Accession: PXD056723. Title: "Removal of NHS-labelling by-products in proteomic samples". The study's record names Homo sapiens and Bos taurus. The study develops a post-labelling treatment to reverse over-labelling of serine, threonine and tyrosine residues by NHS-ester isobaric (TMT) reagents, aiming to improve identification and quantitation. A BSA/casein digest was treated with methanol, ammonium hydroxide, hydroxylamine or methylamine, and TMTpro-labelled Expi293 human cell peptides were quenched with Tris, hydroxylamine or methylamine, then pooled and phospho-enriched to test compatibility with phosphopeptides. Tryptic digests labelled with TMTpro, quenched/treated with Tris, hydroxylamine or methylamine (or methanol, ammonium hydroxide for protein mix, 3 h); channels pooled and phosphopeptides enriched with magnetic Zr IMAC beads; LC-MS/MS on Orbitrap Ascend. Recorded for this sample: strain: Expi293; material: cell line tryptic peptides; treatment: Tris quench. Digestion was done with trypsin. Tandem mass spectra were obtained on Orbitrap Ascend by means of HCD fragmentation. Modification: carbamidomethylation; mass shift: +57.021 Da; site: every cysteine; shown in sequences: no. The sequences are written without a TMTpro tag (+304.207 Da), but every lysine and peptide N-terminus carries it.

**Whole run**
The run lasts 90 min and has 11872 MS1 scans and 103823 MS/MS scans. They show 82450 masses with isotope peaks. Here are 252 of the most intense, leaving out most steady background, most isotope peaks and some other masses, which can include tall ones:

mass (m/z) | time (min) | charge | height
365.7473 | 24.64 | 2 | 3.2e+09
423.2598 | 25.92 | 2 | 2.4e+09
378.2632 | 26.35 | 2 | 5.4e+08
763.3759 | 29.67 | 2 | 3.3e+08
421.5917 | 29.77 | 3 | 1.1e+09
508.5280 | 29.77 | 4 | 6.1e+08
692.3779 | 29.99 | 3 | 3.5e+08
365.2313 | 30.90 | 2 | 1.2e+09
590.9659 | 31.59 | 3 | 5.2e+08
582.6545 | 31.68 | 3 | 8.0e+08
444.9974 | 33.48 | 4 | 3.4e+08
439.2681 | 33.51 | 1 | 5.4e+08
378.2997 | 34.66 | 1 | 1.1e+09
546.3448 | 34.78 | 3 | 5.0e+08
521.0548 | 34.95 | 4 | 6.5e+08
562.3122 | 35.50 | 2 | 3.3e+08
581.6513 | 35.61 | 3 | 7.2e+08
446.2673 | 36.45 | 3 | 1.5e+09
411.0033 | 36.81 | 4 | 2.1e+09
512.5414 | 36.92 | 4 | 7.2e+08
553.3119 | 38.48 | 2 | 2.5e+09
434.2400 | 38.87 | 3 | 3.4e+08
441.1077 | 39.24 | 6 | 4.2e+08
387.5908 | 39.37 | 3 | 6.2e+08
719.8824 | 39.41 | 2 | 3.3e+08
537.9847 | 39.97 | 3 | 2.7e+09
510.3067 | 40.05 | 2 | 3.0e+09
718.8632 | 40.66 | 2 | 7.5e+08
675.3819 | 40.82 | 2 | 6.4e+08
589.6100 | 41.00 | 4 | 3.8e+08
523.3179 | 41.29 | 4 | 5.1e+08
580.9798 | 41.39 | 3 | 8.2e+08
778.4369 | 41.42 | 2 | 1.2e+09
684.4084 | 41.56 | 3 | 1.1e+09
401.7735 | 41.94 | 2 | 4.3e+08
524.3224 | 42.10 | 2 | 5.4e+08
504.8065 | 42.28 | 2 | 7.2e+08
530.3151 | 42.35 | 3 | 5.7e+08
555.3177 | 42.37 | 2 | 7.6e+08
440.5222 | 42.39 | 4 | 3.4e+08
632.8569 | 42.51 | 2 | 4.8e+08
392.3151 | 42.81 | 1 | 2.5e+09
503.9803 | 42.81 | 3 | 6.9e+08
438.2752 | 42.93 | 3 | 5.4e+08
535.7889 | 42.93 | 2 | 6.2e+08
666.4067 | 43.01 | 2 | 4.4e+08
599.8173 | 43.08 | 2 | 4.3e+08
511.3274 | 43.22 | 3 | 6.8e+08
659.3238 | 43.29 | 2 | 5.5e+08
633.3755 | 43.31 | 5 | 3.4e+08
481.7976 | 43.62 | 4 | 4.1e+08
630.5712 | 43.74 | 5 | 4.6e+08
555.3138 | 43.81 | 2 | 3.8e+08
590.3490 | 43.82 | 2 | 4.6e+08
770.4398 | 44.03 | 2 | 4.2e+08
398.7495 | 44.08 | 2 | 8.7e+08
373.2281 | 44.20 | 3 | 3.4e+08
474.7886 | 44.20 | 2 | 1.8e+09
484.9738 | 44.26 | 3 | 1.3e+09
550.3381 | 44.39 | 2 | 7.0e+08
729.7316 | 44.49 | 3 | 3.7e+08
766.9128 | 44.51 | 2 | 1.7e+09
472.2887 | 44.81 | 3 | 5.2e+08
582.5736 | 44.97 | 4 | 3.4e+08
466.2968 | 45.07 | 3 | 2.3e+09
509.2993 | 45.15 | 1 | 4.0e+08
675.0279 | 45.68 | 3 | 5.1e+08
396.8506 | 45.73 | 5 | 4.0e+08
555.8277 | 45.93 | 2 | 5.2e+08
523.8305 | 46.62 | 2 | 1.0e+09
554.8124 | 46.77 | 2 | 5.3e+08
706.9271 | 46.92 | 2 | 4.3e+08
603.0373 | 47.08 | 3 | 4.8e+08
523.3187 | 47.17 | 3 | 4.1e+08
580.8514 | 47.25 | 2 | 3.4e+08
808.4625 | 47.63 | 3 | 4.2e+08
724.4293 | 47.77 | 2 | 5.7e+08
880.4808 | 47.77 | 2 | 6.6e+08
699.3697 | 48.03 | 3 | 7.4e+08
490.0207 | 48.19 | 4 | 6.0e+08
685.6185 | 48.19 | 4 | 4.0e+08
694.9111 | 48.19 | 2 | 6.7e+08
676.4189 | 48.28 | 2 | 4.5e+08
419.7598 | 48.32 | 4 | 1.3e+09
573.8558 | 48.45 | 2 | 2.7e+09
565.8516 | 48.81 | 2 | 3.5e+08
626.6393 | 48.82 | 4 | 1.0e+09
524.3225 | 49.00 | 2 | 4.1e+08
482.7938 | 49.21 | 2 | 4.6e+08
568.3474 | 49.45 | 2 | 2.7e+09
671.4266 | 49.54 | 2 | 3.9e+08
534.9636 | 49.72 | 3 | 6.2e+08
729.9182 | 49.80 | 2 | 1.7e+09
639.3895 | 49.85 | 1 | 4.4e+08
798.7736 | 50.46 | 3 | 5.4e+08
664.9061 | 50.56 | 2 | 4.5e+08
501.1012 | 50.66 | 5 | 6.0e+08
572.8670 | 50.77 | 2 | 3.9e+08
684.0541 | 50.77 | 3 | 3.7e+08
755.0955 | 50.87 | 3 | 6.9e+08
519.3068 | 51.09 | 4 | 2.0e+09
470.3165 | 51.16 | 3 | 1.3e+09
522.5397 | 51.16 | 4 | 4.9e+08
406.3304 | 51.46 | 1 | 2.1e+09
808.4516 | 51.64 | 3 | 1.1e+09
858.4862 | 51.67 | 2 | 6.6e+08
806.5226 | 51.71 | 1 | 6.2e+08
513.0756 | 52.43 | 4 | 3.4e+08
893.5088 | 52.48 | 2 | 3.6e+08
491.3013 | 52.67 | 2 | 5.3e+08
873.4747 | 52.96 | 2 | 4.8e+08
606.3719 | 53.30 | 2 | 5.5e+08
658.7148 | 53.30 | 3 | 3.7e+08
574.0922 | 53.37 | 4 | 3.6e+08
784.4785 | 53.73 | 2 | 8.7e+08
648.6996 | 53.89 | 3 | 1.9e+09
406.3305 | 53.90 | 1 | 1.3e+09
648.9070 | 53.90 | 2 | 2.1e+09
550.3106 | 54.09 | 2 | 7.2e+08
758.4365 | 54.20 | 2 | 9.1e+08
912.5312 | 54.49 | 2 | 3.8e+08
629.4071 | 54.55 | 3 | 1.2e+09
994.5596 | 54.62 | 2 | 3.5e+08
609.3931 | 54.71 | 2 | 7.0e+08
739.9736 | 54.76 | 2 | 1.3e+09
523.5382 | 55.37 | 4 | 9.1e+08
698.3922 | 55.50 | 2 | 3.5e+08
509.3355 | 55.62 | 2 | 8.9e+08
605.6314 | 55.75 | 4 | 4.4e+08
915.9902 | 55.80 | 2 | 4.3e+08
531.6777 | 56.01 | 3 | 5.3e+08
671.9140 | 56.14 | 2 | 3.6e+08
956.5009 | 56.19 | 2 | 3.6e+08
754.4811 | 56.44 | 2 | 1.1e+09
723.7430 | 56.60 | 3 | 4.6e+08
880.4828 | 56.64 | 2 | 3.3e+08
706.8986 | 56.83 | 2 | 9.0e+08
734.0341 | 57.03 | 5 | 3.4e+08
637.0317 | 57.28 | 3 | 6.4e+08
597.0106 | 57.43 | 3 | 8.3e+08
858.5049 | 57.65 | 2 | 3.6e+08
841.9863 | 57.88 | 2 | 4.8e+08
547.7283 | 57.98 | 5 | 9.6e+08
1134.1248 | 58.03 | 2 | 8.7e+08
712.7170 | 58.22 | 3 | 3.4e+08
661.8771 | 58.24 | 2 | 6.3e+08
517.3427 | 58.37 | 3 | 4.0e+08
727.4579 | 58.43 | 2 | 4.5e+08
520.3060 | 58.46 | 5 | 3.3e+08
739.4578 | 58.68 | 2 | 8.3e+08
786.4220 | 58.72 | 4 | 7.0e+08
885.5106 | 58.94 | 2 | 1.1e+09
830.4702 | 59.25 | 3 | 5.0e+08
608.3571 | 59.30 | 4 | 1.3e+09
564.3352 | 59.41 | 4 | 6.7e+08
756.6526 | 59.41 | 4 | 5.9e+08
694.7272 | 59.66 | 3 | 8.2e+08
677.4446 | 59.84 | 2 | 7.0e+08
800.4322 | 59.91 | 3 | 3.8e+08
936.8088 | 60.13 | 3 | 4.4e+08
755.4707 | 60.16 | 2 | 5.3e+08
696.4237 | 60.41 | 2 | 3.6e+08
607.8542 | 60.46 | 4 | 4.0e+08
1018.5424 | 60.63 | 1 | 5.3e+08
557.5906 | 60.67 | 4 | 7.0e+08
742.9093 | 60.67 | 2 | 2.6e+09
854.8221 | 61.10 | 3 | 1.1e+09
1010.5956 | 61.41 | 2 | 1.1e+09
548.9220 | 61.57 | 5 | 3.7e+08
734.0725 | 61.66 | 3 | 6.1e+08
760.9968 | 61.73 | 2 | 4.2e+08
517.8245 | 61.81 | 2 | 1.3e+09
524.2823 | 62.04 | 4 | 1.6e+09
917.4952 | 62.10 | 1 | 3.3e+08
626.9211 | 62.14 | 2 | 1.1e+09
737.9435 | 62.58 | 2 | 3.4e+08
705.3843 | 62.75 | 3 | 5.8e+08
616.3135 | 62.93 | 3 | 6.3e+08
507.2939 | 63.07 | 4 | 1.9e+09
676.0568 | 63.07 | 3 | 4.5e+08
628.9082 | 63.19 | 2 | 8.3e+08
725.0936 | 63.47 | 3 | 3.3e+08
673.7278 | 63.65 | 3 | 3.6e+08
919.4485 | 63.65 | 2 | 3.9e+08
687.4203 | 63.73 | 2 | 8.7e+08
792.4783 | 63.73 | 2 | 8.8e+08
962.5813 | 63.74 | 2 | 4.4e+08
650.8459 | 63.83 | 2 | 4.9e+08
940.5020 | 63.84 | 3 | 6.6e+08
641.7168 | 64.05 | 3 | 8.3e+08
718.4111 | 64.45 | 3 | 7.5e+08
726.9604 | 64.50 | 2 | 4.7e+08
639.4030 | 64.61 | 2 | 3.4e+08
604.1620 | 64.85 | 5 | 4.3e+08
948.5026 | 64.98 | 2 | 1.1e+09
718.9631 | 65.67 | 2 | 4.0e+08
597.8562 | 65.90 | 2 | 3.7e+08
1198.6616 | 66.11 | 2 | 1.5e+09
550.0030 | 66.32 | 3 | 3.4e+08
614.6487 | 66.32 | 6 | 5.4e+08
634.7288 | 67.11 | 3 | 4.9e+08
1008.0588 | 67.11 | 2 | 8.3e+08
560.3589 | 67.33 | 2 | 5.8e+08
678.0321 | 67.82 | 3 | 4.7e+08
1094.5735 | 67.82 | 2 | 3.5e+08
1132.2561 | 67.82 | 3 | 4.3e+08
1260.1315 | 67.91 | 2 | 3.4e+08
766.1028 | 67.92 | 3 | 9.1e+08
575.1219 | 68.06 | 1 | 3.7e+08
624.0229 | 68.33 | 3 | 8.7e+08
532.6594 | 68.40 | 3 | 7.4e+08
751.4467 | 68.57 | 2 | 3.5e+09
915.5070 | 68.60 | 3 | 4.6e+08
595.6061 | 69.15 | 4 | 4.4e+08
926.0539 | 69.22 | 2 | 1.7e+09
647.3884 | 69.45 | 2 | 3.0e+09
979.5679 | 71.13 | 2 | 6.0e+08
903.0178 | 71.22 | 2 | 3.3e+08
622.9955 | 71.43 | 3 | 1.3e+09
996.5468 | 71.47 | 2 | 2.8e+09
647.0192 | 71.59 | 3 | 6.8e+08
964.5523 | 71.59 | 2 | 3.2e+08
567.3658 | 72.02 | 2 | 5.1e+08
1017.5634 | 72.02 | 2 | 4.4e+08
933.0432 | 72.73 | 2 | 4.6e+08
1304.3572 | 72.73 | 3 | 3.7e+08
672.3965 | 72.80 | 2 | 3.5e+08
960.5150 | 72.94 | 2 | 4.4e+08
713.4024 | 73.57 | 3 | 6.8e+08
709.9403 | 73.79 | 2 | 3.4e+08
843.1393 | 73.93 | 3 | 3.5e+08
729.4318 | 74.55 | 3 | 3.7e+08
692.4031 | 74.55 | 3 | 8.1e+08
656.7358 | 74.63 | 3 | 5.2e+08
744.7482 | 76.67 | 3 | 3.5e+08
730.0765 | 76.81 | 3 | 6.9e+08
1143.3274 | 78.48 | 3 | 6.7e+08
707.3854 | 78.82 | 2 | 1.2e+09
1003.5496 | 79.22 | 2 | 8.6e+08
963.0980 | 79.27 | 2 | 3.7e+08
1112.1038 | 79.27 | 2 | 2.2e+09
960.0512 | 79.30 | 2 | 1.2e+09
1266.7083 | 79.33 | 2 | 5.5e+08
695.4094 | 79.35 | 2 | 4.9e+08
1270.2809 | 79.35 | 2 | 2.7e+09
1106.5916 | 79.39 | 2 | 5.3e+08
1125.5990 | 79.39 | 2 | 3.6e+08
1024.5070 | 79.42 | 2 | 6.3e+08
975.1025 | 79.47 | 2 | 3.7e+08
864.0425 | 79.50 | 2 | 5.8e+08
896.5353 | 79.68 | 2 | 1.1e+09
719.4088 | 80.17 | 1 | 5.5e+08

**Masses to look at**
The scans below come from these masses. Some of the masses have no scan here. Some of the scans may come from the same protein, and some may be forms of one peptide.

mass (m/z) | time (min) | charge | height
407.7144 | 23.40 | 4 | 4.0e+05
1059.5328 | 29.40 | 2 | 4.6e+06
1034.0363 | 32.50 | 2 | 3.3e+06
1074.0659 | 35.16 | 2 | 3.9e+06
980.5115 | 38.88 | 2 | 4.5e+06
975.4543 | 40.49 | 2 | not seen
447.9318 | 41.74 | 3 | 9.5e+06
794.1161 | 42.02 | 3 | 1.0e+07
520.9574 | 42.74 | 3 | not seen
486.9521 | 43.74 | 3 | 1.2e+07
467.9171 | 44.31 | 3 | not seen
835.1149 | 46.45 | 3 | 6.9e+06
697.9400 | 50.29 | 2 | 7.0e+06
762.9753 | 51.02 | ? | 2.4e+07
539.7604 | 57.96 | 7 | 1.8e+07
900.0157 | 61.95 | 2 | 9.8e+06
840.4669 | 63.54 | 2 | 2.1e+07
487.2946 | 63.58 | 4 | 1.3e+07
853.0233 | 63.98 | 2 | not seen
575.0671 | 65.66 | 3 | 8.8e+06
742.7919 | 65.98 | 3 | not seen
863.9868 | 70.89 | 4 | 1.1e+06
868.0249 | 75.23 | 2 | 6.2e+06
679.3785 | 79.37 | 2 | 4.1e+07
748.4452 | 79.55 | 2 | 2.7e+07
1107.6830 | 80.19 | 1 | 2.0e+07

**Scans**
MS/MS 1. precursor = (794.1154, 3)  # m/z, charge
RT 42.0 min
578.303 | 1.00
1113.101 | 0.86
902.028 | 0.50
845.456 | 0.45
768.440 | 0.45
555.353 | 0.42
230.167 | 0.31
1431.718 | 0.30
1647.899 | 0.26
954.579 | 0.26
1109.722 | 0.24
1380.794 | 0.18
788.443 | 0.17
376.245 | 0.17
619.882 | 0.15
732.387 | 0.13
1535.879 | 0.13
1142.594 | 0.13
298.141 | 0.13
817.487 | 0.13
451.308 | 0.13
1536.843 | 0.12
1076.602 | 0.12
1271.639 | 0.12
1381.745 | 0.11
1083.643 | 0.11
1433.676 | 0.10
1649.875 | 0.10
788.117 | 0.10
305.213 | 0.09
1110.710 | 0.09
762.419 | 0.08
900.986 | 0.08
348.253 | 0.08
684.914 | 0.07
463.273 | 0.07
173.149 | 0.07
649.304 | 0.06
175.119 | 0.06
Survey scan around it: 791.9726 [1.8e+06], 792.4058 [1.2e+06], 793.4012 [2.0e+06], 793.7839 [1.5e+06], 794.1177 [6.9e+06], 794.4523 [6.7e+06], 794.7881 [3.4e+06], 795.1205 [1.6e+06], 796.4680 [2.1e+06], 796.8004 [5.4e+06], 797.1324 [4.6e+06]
Assigned peaks: y1 451.308; y4 1109.722; y4++ 555.353; y5++ 619.882; y8 1535.879; y8++ 768.440; y11++ 902.028; b1 376.245; b2 463.273; b3 578.303; b5 732.387; b6 845.456; b9 1142.594; b10 1271.639; b12++ 900.986; a1 348.253; precursor-H2O+++ 788.117; precursor-NH3+++ 788.443; intact tag 305.213
Potential peptides:
1. ASDPGLPAEEPKEK [99%]

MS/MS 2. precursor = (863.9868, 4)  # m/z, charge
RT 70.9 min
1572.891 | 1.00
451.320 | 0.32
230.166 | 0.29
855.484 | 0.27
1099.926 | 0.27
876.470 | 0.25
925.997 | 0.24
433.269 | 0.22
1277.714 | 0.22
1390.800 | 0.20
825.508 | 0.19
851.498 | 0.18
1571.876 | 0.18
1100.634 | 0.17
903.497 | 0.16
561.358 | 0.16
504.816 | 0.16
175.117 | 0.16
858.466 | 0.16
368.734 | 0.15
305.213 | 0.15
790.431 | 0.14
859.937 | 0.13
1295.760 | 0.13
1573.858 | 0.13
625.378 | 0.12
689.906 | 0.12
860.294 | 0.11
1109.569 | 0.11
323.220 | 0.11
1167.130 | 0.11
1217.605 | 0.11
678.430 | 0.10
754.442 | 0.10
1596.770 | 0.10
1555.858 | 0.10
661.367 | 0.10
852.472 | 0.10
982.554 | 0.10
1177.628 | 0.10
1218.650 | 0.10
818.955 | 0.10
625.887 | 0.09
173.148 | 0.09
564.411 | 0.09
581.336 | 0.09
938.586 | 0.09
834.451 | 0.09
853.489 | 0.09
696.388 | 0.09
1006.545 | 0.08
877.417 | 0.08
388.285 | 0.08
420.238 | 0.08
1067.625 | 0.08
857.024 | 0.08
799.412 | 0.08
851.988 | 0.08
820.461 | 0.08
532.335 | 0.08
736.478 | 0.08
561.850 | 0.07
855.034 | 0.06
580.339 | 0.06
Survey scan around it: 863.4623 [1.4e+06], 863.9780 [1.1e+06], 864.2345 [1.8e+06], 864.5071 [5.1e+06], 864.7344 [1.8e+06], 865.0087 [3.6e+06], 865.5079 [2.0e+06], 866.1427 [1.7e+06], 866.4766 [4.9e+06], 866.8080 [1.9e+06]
Assigned peaks: y1 175.117; y3 736.478; y3++ 368.734; y4 851.498; y6++ 532.335; y9 1390.800; b1 420.238; b4++ 504.816; b5++ 561.358; b7++ 689.906; b8++ 754.442; b9++ 818.955; b10++ 876.470; b11++ 925.997; b12++ 982.554; y4-NH3 834.451; y7-H2O++ 580.339; intact tag 305.213
Potential peptides:
1. DKGVLQEEEDVLVNVNLVDKER [99%]

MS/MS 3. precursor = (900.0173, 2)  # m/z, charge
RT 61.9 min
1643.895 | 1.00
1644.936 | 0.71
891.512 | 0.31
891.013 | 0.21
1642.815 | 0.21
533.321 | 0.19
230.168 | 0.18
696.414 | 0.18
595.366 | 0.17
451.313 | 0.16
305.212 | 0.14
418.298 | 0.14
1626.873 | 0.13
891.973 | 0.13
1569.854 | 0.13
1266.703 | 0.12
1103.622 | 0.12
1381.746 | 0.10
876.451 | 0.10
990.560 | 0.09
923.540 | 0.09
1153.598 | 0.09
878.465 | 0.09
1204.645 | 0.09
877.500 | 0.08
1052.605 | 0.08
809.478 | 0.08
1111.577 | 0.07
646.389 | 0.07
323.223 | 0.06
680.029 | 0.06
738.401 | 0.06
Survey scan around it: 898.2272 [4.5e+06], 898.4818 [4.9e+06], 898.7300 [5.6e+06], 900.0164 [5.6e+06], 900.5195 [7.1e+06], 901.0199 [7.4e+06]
Assigned peaks: y1 451.313; y3 595.366; y4 696.414; y6 923.540; y7 1052.605; y9 1266.703; y10 1381.746; b1 418.298; b2 533.321; b6 990.560; b7 1103.622; b8 1204.645; precursor-H2O++ 891.013; precursor-NH3++ 891.512; intact tag 305.212
Potential peptides:
1. LDLTENLTGSK [99%]

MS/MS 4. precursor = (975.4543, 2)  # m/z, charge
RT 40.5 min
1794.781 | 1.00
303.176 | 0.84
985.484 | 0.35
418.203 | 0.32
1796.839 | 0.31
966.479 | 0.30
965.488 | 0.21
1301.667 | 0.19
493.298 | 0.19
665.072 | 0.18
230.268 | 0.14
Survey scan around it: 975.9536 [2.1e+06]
Assigned peaks: y3 303.176; y4 418.203; y9 985.484; b2 493.298
Potential peptides:
1. TSPEMDIQNPDDGAR [90%]

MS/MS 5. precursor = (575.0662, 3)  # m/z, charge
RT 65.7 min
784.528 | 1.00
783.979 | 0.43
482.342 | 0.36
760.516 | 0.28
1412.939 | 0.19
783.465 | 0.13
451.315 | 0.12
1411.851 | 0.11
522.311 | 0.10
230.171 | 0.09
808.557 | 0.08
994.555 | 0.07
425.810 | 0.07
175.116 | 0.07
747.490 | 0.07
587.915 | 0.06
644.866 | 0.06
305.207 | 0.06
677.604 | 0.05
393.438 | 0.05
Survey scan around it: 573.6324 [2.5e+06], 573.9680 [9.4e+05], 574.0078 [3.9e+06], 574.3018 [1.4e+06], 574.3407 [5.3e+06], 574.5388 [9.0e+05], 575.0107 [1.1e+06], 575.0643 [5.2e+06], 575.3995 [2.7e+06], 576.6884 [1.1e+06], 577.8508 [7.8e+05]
Assigned peaks: y1 451.315; y4 760.516; b2++ 425.810; b3++ 482.342
Potential peptides:
1. LKIPLVK [80%]

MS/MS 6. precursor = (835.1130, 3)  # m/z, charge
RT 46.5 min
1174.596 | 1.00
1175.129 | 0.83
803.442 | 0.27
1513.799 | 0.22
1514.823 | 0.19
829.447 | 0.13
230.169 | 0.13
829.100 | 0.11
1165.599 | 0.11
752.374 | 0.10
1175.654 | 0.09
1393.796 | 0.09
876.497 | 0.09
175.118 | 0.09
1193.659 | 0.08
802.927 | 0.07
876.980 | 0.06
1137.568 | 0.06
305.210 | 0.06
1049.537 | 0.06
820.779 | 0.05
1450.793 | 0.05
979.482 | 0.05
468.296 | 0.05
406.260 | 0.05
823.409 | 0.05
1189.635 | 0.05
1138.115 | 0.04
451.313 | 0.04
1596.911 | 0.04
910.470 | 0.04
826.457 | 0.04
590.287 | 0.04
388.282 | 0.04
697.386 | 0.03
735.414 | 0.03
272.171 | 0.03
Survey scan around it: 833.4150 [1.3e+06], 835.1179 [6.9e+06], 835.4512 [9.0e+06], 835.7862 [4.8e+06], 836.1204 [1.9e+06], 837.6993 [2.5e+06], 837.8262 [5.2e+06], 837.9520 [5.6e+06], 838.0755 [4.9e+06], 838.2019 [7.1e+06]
Assigned peaks: y1 175.118; y5++ 468.296; y7 1193.659; y9 1393.796; y9++ 697.386; y13++ 876.497; y17++ 1049.537; b1 406.260; b5 752.374; b6 823.409; y7-H2O 1175.654; b8-H2O 979.482; precursor-H2O+++ 829.100; precursor-NH3+++ 829.447
Potential peptides:
1. TSSGDASSLSIEETNKLR [90%]

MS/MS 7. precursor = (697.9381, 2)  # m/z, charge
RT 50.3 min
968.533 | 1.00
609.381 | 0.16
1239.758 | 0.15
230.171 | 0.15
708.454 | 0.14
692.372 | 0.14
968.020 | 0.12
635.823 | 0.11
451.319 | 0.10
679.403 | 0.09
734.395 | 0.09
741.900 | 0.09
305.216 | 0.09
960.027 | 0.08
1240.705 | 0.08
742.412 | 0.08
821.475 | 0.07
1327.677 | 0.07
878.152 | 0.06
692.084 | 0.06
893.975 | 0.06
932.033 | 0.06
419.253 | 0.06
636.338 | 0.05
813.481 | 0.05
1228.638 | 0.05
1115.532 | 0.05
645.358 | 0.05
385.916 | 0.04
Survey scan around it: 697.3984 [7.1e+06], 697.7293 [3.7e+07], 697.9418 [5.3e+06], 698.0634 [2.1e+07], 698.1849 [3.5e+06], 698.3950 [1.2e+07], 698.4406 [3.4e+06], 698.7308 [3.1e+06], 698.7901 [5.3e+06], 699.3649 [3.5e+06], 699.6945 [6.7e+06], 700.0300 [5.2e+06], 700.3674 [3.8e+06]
Assigned peaks: no ion series assigned
Potential peptides: no confident match

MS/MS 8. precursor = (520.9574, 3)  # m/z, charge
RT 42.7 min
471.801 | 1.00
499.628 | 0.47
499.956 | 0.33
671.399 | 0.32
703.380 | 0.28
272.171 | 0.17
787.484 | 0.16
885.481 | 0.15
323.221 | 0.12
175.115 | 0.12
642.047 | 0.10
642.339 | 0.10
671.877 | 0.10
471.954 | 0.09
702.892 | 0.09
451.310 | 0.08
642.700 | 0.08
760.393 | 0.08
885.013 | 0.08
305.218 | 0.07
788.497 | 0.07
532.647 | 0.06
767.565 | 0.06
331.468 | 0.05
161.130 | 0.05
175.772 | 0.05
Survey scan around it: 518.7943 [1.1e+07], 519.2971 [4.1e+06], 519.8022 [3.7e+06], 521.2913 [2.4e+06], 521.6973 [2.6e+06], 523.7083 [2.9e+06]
Assigned peaks: y2 272.171; y8 885.481; b4 788.497
Potential peptides:
1. LQELDLTGNPR via the M+1 peak [60%]

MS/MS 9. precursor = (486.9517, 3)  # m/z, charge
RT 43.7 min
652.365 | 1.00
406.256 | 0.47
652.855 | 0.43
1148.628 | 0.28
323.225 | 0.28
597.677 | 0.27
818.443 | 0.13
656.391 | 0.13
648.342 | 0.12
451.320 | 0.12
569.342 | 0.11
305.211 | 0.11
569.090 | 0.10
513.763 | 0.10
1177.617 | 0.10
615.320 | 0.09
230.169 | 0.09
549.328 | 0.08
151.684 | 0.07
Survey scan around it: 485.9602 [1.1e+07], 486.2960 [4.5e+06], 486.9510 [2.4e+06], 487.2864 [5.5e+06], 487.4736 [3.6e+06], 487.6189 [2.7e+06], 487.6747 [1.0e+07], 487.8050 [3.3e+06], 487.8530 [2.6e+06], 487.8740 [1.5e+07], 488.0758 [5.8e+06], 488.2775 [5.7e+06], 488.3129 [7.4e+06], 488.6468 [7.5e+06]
Assigned peaks: no ion series assigned
Potential peptides: unidentified

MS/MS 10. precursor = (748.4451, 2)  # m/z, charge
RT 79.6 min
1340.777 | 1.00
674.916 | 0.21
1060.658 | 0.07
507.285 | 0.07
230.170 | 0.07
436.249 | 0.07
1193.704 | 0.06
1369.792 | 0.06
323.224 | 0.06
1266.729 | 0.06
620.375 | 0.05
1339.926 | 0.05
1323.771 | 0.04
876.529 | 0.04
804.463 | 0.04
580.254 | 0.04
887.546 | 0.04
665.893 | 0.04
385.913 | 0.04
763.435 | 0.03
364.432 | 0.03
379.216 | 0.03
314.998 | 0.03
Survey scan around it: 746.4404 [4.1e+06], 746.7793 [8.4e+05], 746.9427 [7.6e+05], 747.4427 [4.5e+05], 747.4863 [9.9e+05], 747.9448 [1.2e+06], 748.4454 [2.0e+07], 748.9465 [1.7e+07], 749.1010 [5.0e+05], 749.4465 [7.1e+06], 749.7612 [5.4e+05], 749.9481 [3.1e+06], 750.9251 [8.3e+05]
Assigned peaks: y3 379.216; y7 763.435; y8 876.529; y10 1060.658; b1 436.249; b2 507.285; b3 620.375; b6-H2O 887.546
Potential peptides:
1. MALLATVLGRF [99%]

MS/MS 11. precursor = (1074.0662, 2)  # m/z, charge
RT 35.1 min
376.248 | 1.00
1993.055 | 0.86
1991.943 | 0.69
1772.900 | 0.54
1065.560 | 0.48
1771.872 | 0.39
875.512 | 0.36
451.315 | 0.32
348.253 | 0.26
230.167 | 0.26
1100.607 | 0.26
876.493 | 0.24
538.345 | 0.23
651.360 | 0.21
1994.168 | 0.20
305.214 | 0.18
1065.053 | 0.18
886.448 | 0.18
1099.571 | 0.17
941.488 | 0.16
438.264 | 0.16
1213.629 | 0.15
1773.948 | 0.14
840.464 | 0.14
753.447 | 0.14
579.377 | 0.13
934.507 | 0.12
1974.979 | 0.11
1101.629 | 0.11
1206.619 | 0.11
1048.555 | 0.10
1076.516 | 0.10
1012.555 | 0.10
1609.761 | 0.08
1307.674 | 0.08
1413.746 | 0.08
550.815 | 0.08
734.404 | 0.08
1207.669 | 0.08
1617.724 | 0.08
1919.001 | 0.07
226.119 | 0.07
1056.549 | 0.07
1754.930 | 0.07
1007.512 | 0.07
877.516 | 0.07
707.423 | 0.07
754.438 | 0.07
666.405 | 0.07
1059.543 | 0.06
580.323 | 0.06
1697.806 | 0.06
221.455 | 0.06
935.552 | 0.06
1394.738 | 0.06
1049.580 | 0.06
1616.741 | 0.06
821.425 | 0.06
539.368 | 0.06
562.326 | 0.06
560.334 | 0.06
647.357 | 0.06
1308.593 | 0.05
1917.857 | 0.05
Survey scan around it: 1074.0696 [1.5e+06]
Assigned peaks: y1 451.315; y2 538.345; y3 666.405; y4 753.447; y5 840.464; y7 1012.555; y8 1099.571; y9 1213.629; y11 1413.746; y15 1771.872; y15++ 886.448; b1 376.248; b3 560.334; b4 647.357; b5 734.404; b6 821.425; b7 934.507; b8 1048.555; b10 1206.619; b11 1307.674; b14 1609.761; a1 348.253; precursor-H2O++ 1065.053; precursor-NH3++ 1065.560; intact tag 305.214
Potential peptides:
1. APSSSSLNSATSSQSK [99%]

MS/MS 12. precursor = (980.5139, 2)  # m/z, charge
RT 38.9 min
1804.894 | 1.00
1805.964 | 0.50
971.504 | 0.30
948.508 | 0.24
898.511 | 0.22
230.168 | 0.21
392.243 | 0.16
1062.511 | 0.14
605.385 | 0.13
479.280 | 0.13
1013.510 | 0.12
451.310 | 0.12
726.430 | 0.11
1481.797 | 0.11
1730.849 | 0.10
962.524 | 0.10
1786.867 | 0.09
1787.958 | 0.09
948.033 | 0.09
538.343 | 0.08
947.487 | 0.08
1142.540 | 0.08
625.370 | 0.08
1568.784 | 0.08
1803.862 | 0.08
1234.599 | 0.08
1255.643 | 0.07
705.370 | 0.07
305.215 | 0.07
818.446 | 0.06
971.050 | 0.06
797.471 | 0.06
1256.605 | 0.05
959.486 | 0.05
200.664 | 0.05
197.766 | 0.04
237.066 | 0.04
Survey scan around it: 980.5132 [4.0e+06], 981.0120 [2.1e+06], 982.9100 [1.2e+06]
Assigned peaks: y1 451.310; y2 538.343; y3 625.370; y4 726.430; y5 797.471; y6 898.511; y9 1255.643; y12 1568.784; b1 392.243; b2 479.280; b4 705.370; b5 818.446; b6 947.487; b7 1062.511; b9 1234.599; precursor-H2O++ 971.504; intact tag 305.215
Potential peptides:
1. SSPELEDTATSSK [99%]

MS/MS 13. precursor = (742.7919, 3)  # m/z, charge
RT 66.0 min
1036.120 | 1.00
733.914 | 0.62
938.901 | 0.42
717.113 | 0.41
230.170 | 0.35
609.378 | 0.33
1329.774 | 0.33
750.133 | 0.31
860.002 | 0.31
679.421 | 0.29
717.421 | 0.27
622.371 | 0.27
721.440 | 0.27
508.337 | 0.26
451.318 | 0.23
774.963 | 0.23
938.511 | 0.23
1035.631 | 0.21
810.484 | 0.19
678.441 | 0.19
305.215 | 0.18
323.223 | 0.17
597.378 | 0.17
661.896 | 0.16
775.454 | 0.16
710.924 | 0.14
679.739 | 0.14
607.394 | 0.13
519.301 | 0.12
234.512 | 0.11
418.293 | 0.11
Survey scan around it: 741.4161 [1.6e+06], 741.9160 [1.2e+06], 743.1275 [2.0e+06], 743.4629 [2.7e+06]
Assigned peaks: y1 451.318; y2 508.337; y3 607.394; y4 678.441; b5++ 597.378; b6++ 661.896; b8++ 774.963; b9++ 810.484
Potential peptides:
1. VEVKEELLAVGK [99%]

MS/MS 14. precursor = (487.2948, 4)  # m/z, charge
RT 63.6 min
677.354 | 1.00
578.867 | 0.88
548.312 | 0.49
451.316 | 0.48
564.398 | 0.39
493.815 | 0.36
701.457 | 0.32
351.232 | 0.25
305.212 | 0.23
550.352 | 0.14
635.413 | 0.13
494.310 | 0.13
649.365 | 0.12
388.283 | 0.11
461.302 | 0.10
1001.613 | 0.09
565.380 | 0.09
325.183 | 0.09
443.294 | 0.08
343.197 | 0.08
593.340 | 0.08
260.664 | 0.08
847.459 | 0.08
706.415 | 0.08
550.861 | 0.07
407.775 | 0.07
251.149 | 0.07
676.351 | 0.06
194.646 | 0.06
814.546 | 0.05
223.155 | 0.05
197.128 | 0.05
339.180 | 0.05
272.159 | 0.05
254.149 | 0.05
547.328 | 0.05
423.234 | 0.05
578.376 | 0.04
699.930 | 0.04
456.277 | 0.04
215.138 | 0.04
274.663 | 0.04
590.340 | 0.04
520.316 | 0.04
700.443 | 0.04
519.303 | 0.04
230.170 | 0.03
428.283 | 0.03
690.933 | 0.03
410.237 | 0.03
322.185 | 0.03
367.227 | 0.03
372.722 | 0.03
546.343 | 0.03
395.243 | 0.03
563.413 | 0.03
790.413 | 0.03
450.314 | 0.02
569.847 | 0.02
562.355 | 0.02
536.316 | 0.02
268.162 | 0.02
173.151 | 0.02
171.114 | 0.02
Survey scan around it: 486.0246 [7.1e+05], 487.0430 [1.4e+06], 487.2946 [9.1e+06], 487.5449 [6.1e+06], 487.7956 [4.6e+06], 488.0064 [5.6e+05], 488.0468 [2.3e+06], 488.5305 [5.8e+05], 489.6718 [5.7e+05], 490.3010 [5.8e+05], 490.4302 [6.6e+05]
Assigned peaks: no ion series assigned
Potential peptides: unknown

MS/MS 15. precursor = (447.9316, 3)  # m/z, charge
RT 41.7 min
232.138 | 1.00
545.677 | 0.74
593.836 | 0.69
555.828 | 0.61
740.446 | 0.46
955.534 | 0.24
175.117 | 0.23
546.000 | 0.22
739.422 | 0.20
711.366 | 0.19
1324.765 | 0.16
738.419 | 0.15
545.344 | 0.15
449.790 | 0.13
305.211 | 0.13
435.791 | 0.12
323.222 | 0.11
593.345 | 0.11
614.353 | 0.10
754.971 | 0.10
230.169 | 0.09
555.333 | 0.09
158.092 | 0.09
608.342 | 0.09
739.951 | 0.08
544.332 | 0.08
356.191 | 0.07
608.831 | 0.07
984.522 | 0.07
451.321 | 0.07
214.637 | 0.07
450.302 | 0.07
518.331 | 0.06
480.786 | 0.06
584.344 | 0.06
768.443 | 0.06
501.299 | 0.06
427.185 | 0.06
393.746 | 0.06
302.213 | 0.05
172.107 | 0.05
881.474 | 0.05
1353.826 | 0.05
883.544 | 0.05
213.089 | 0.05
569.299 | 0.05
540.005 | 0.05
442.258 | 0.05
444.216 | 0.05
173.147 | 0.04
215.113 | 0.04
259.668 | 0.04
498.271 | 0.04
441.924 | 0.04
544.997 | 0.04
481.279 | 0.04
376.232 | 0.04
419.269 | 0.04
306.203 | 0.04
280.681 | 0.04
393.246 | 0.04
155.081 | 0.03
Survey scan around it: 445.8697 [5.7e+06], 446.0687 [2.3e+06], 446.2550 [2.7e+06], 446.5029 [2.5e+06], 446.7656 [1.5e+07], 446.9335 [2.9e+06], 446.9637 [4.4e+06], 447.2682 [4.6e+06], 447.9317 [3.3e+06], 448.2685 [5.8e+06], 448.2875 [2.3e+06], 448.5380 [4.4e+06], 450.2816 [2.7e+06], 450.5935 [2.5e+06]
Assigned peaks: y1 175.117; y2 232.138; y4 444.216; y7 711.366; y7++ 356.191; y9 881.474; b2 518.331; b2++ 259.668; b5++ 393.246; b6++ 449.790; b8++ 555.828; b9++ 584.344; y1-NH3 158.092; y2-NH3 215.113; y4-NH3 427.185; b2-NH3 501.299; precursor-H2O+++ 441.924; precursor-NH3+++ 442.258; intact tag 305.211
Potential peptides:
1. RGIPGLPDGR [99%]

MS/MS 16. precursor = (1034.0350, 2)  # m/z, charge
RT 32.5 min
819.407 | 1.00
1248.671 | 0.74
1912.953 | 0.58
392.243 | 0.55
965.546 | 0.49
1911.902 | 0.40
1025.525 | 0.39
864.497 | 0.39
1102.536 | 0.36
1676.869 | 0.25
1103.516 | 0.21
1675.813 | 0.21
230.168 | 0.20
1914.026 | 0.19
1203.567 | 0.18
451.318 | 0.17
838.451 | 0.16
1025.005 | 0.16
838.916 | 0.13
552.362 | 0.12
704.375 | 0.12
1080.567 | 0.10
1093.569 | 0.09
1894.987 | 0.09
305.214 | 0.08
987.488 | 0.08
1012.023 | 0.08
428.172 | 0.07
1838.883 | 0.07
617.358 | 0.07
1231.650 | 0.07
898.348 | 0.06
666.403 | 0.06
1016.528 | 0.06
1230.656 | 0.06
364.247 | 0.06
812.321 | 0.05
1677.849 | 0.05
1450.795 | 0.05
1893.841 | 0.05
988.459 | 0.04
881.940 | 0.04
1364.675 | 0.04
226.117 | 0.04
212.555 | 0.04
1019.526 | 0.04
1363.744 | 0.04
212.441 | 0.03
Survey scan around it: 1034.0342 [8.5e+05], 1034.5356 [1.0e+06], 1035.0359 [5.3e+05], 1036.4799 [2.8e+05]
Assigned peaks: y1 451.318; y2 552.362; y3 666.403; y5 864.497; y6 965.546; y7 1080.567; y9 1248.671; y13 1675.813; b1 392.243; b3 617.358; b4 704.375; b5 819.407; b7 987.488; b8 1102.536; b9 1203.567; y9-H2O 1230.656; y9-NH3 1231.650; a1 364.247; precursor-NH3++ 1025.525; internal-PQ 226.117; internal-PQSD 428.172
Potential peptides:
1. SPQSDPADTPTNTK [99%]

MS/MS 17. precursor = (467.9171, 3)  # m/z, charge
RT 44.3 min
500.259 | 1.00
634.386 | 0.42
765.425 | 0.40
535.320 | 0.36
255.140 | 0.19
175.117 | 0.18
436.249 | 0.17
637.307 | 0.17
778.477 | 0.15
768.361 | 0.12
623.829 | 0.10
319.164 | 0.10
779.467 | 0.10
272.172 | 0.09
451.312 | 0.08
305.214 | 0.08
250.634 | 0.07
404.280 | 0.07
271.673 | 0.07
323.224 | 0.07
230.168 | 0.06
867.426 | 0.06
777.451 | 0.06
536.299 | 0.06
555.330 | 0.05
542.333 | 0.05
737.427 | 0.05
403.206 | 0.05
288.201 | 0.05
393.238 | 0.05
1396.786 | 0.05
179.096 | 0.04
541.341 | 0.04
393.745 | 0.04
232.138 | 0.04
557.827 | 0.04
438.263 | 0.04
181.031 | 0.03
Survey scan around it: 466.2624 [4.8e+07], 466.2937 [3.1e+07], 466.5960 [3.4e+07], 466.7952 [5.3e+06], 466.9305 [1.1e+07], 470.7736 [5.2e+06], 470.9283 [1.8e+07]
Assigned peaks: y1 175.117; y2 272.172; y3 403.206; y4 500.259; y4++ 250.634; y5++ 319.164; y6 768.361; y7 867.426; b1 436.249; b2 535.320; b3 634.386; b4 765.425; y2-NH3 255.140; a4 737.427; intact tag 305.214
Potential peptides:
1. MVVMHPMPR [99%]

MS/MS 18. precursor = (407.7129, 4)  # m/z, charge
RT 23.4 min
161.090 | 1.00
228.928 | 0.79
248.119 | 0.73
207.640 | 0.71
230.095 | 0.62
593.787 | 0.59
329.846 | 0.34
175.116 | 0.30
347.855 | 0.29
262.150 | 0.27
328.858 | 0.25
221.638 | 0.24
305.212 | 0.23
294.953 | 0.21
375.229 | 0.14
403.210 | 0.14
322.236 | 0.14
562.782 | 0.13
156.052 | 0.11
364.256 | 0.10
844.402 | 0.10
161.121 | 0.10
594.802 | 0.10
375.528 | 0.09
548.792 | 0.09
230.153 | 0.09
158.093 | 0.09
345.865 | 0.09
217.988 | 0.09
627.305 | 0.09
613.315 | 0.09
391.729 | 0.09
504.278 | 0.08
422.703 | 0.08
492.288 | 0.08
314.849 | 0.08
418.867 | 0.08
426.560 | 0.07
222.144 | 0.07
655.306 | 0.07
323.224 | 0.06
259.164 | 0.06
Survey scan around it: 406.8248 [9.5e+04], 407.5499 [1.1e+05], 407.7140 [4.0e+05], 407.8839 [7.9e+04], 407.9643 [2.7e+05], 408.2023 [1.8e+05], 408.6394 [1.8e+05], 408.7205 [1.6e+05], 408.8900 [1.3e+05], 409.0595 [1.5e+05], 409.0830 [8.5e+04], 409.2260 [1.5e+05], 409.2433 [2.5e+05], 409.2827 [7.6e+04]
Assigned peaks: y1 175.116; y2 262.150; y3 375.229; y4 504.278; y8 844.402; y8++ 422.703; y11++ 593.787; b1++ 221.638; b8++ 562.782; b8+++ 375.528; b9++ 627.305; y1-NH3 158.093; precursor-H2O++++ 403.210; intact tag 305.212
Potential peptides:
1. HGERPGGEELSR [99%]

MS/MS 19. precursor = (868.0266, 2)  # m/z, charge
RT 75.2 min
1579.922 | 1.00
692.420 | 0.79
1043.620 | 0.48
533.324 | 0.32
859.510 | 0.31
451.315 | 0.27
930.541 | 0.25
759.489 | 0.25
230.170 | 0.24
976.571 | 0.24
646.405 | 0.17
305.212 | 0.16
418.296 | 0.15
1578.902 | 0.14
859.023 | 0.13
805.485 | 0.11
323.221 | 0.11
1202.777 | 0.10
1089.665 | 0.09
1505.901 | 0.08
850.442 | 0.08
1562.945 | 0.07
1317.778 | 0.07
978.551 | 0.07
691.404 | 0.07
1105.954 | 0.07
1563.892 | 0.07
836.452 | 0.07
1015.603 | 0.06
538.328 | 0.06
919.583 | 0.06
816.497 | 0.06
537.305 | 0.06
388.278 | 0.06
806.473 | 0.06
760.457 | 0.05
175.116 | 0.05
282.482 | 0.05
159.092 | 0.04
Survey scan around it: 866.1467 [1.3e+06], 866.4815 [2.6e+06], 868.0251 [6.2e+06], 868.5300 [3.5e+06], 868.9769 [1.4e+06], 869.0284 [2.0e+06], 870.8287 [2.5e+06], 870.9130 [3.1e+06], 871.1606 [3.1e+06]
Assigned peaks: y1 451.315; y4 692.420; y7 976.571; y8 1089.665; y10 1317.778; b1 418.296; b2 533.324; b3 646.405; b4 759.489; b5 816.497; b6 930.541; b7 1043.620; precursor-H2O++ 859.023; precursor-NH3++ 859.510; intact tag 305.212
Potential peptides:
1. LDLLGNLPGSK [99%]

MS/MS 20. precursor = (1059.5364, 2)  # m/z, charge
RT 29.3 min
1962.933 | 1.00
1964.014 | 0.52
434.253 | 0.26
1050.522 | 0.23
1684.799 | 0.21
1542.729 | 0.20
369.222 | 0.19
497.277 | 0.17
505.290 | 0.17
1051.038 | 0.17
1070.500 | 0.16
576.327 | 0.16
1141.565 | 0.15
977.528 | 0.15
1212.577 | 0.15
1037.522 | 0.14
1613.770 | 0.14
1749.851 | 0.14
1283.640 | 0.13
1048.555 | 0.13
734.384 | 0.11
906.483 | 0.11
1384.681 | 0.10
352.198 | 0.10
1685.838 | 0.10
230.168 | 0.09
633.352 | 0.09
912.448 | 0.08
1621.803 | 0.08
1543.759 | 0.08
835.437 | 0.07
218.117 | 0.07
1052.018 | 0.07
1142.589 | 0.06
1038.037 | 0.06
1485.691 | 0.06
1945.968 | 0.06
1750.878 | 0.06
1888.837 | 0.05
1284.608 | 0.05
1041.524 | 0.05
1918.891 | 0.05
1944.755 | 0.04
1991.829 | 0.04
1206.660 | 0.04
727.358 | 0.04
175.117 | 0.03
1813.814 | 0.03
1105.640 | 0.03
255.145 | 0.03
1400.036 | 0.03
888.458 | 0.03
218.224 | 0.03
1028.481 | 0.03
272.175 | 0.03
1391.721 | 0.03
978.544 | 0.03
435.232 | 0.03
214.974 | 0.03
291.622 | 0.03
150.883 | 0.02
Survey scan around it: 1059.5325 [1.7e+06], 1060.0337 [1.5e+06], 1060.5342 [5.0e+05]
Assigned peaks: y1 175.117; y2 272.175; y3 369.222; y4 497.277; y6 727.358; y9 912.448; y11 1070.500; y12 1141.565; y13 1212.577; y14 1283.640; y15 1384.681; y16 1485.691; y17 1542.729; y18 1613.770; y19 1684.799; b1 434.253; b2 505.290; b3 576.327; b4 633.352; b5 734.384; b6 835.437; b7 906.483; b8 977.528; b9 1048.555; b14 1391.721; b16 1621.803; b17 1749.851; y2-NH3 255.145; y3-NH3 352.198; b7-H2O 888.458; precursor-H2O++ 1050.522; precursor-NH3++ 1051.038
Potential peptides:
1. EAAGTTAAAGTGGATEQPPR [99%]

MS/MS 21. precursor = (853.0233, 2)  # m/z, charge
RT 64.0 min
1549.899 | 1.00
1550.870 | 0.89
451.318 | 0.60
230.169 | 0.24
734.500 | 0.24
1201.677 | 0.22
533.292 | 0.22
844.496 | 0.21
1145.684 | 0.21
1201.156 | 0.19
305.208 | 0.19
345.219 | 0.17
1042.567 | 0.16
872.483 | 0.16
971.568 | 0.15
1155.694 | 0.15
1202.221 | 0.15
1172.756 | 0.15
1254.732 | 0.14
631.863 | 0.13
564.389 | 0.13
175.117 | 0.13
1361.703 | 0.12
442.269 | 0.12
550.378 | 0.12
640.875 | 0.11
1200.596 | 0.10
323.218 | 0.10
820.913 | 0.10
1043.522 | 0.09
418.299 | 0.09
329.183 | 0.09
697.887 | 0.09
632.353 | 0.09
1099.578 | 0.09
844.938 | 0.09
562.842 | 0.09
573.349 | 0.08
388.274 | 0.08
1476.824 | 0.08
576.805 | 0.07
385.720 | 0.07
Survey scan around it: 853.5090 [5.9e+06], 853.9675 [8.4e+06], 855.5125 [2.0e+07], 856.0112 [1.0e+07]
Assigned peaks: y1 451.318; y2 550.378; y4 734.500; y8 1172.756; b3 533.292; b6 872.483; b8 1042.567; b10 1254.732; precursor-NH3++ 844.496
Potential peptides:
1. GGNPELVALVK [99%]

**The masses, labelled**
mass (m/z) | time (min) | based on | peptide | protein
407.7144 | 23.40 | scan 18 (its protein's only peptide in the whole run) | HGERPGGEELSR | MRM1 (rests on one peptide)
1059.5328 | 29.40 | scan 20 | EAAGTTAAAGTGGATEQPPR | SART1
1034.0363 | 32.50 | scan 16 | SPQSDPADTPTNTK | MKI67
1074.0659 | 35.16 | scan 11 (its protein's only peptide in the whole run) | APSSSSLNSATSSQSK | DNAJC21 (rests on one peptide)
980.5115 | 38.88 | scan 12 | SSPELEDTATSSK | MKI67
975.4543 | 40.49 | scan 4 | TSPEMDIQNPDDGAR | MKI67
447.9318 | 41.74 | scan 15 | RGIPGLPDGR | CAD
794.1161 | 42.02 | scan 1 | ASDPGLPAEEPKEK | CAD
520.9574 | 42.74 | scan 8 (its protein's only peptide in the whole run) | LQELDLTGNPR via the M+1 peak (uncertain) | PHLPP1, if the peptide is right (rests on one peptide)
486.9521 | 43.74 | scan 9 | unknown | -
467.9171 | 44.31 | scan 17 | MVVMHPMPR | CAD
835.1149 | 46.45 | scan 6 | TSSGDASSLSIEETNKLR | SART1
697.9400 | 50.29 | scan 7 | unknown | -
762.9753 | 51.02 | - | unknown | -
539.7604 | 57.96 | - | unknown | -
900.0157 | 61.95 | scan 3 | LDLTENLTGSK | MKI67
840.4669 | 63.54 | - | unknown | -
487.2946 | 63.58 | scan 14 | unknown | -
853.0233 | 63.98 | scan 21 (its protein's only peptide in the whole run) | GGNPELVALVK | GGPS1 (rests on one peptide)
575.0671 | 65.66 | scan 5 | LKIPLVK (uncertain) | MKI67, if the peptide is right
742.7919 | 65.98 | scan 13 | VEVKEELLAVGK | MKI67
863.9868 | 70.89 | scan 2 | DKGVLQEEEDVLVNVNLVDKER | SART1
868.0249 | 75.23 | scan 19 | LDLLGNLPGSK | MKI67
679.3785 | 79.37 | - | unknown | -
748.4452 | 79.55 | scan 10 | MALLATVLGRF | CAD
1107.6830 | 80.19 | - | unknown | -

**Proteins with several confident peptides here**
- Scans 1, 10, 15 and 17: 4 peptides of Multifunctional protein CAD (CAD, P27708). These scans cover residues 1839-1848, 1858-1871, 2179-2187 and 2215-2225 of its 2225 residues.
- Scans 2, 6 and 20: 3 peptides of U4/U6.U5 tri-snRNP-associated protein 1 (SART1, O43290). These scans cover residues 12-31, 110-127 and 278-299 of its 800 residues.
- Scans 3, 4, 12, 13, 16 and 19: 6 peptides of Proliferation marker protein Ki-67 (MKI67, P46013). These scans cover residues 1320-1330, 1861-1874, 1928-1938, 2827-2839, 2849-2860 and 3127-3141 of its 3256 residues. Scan 5 may belong here too.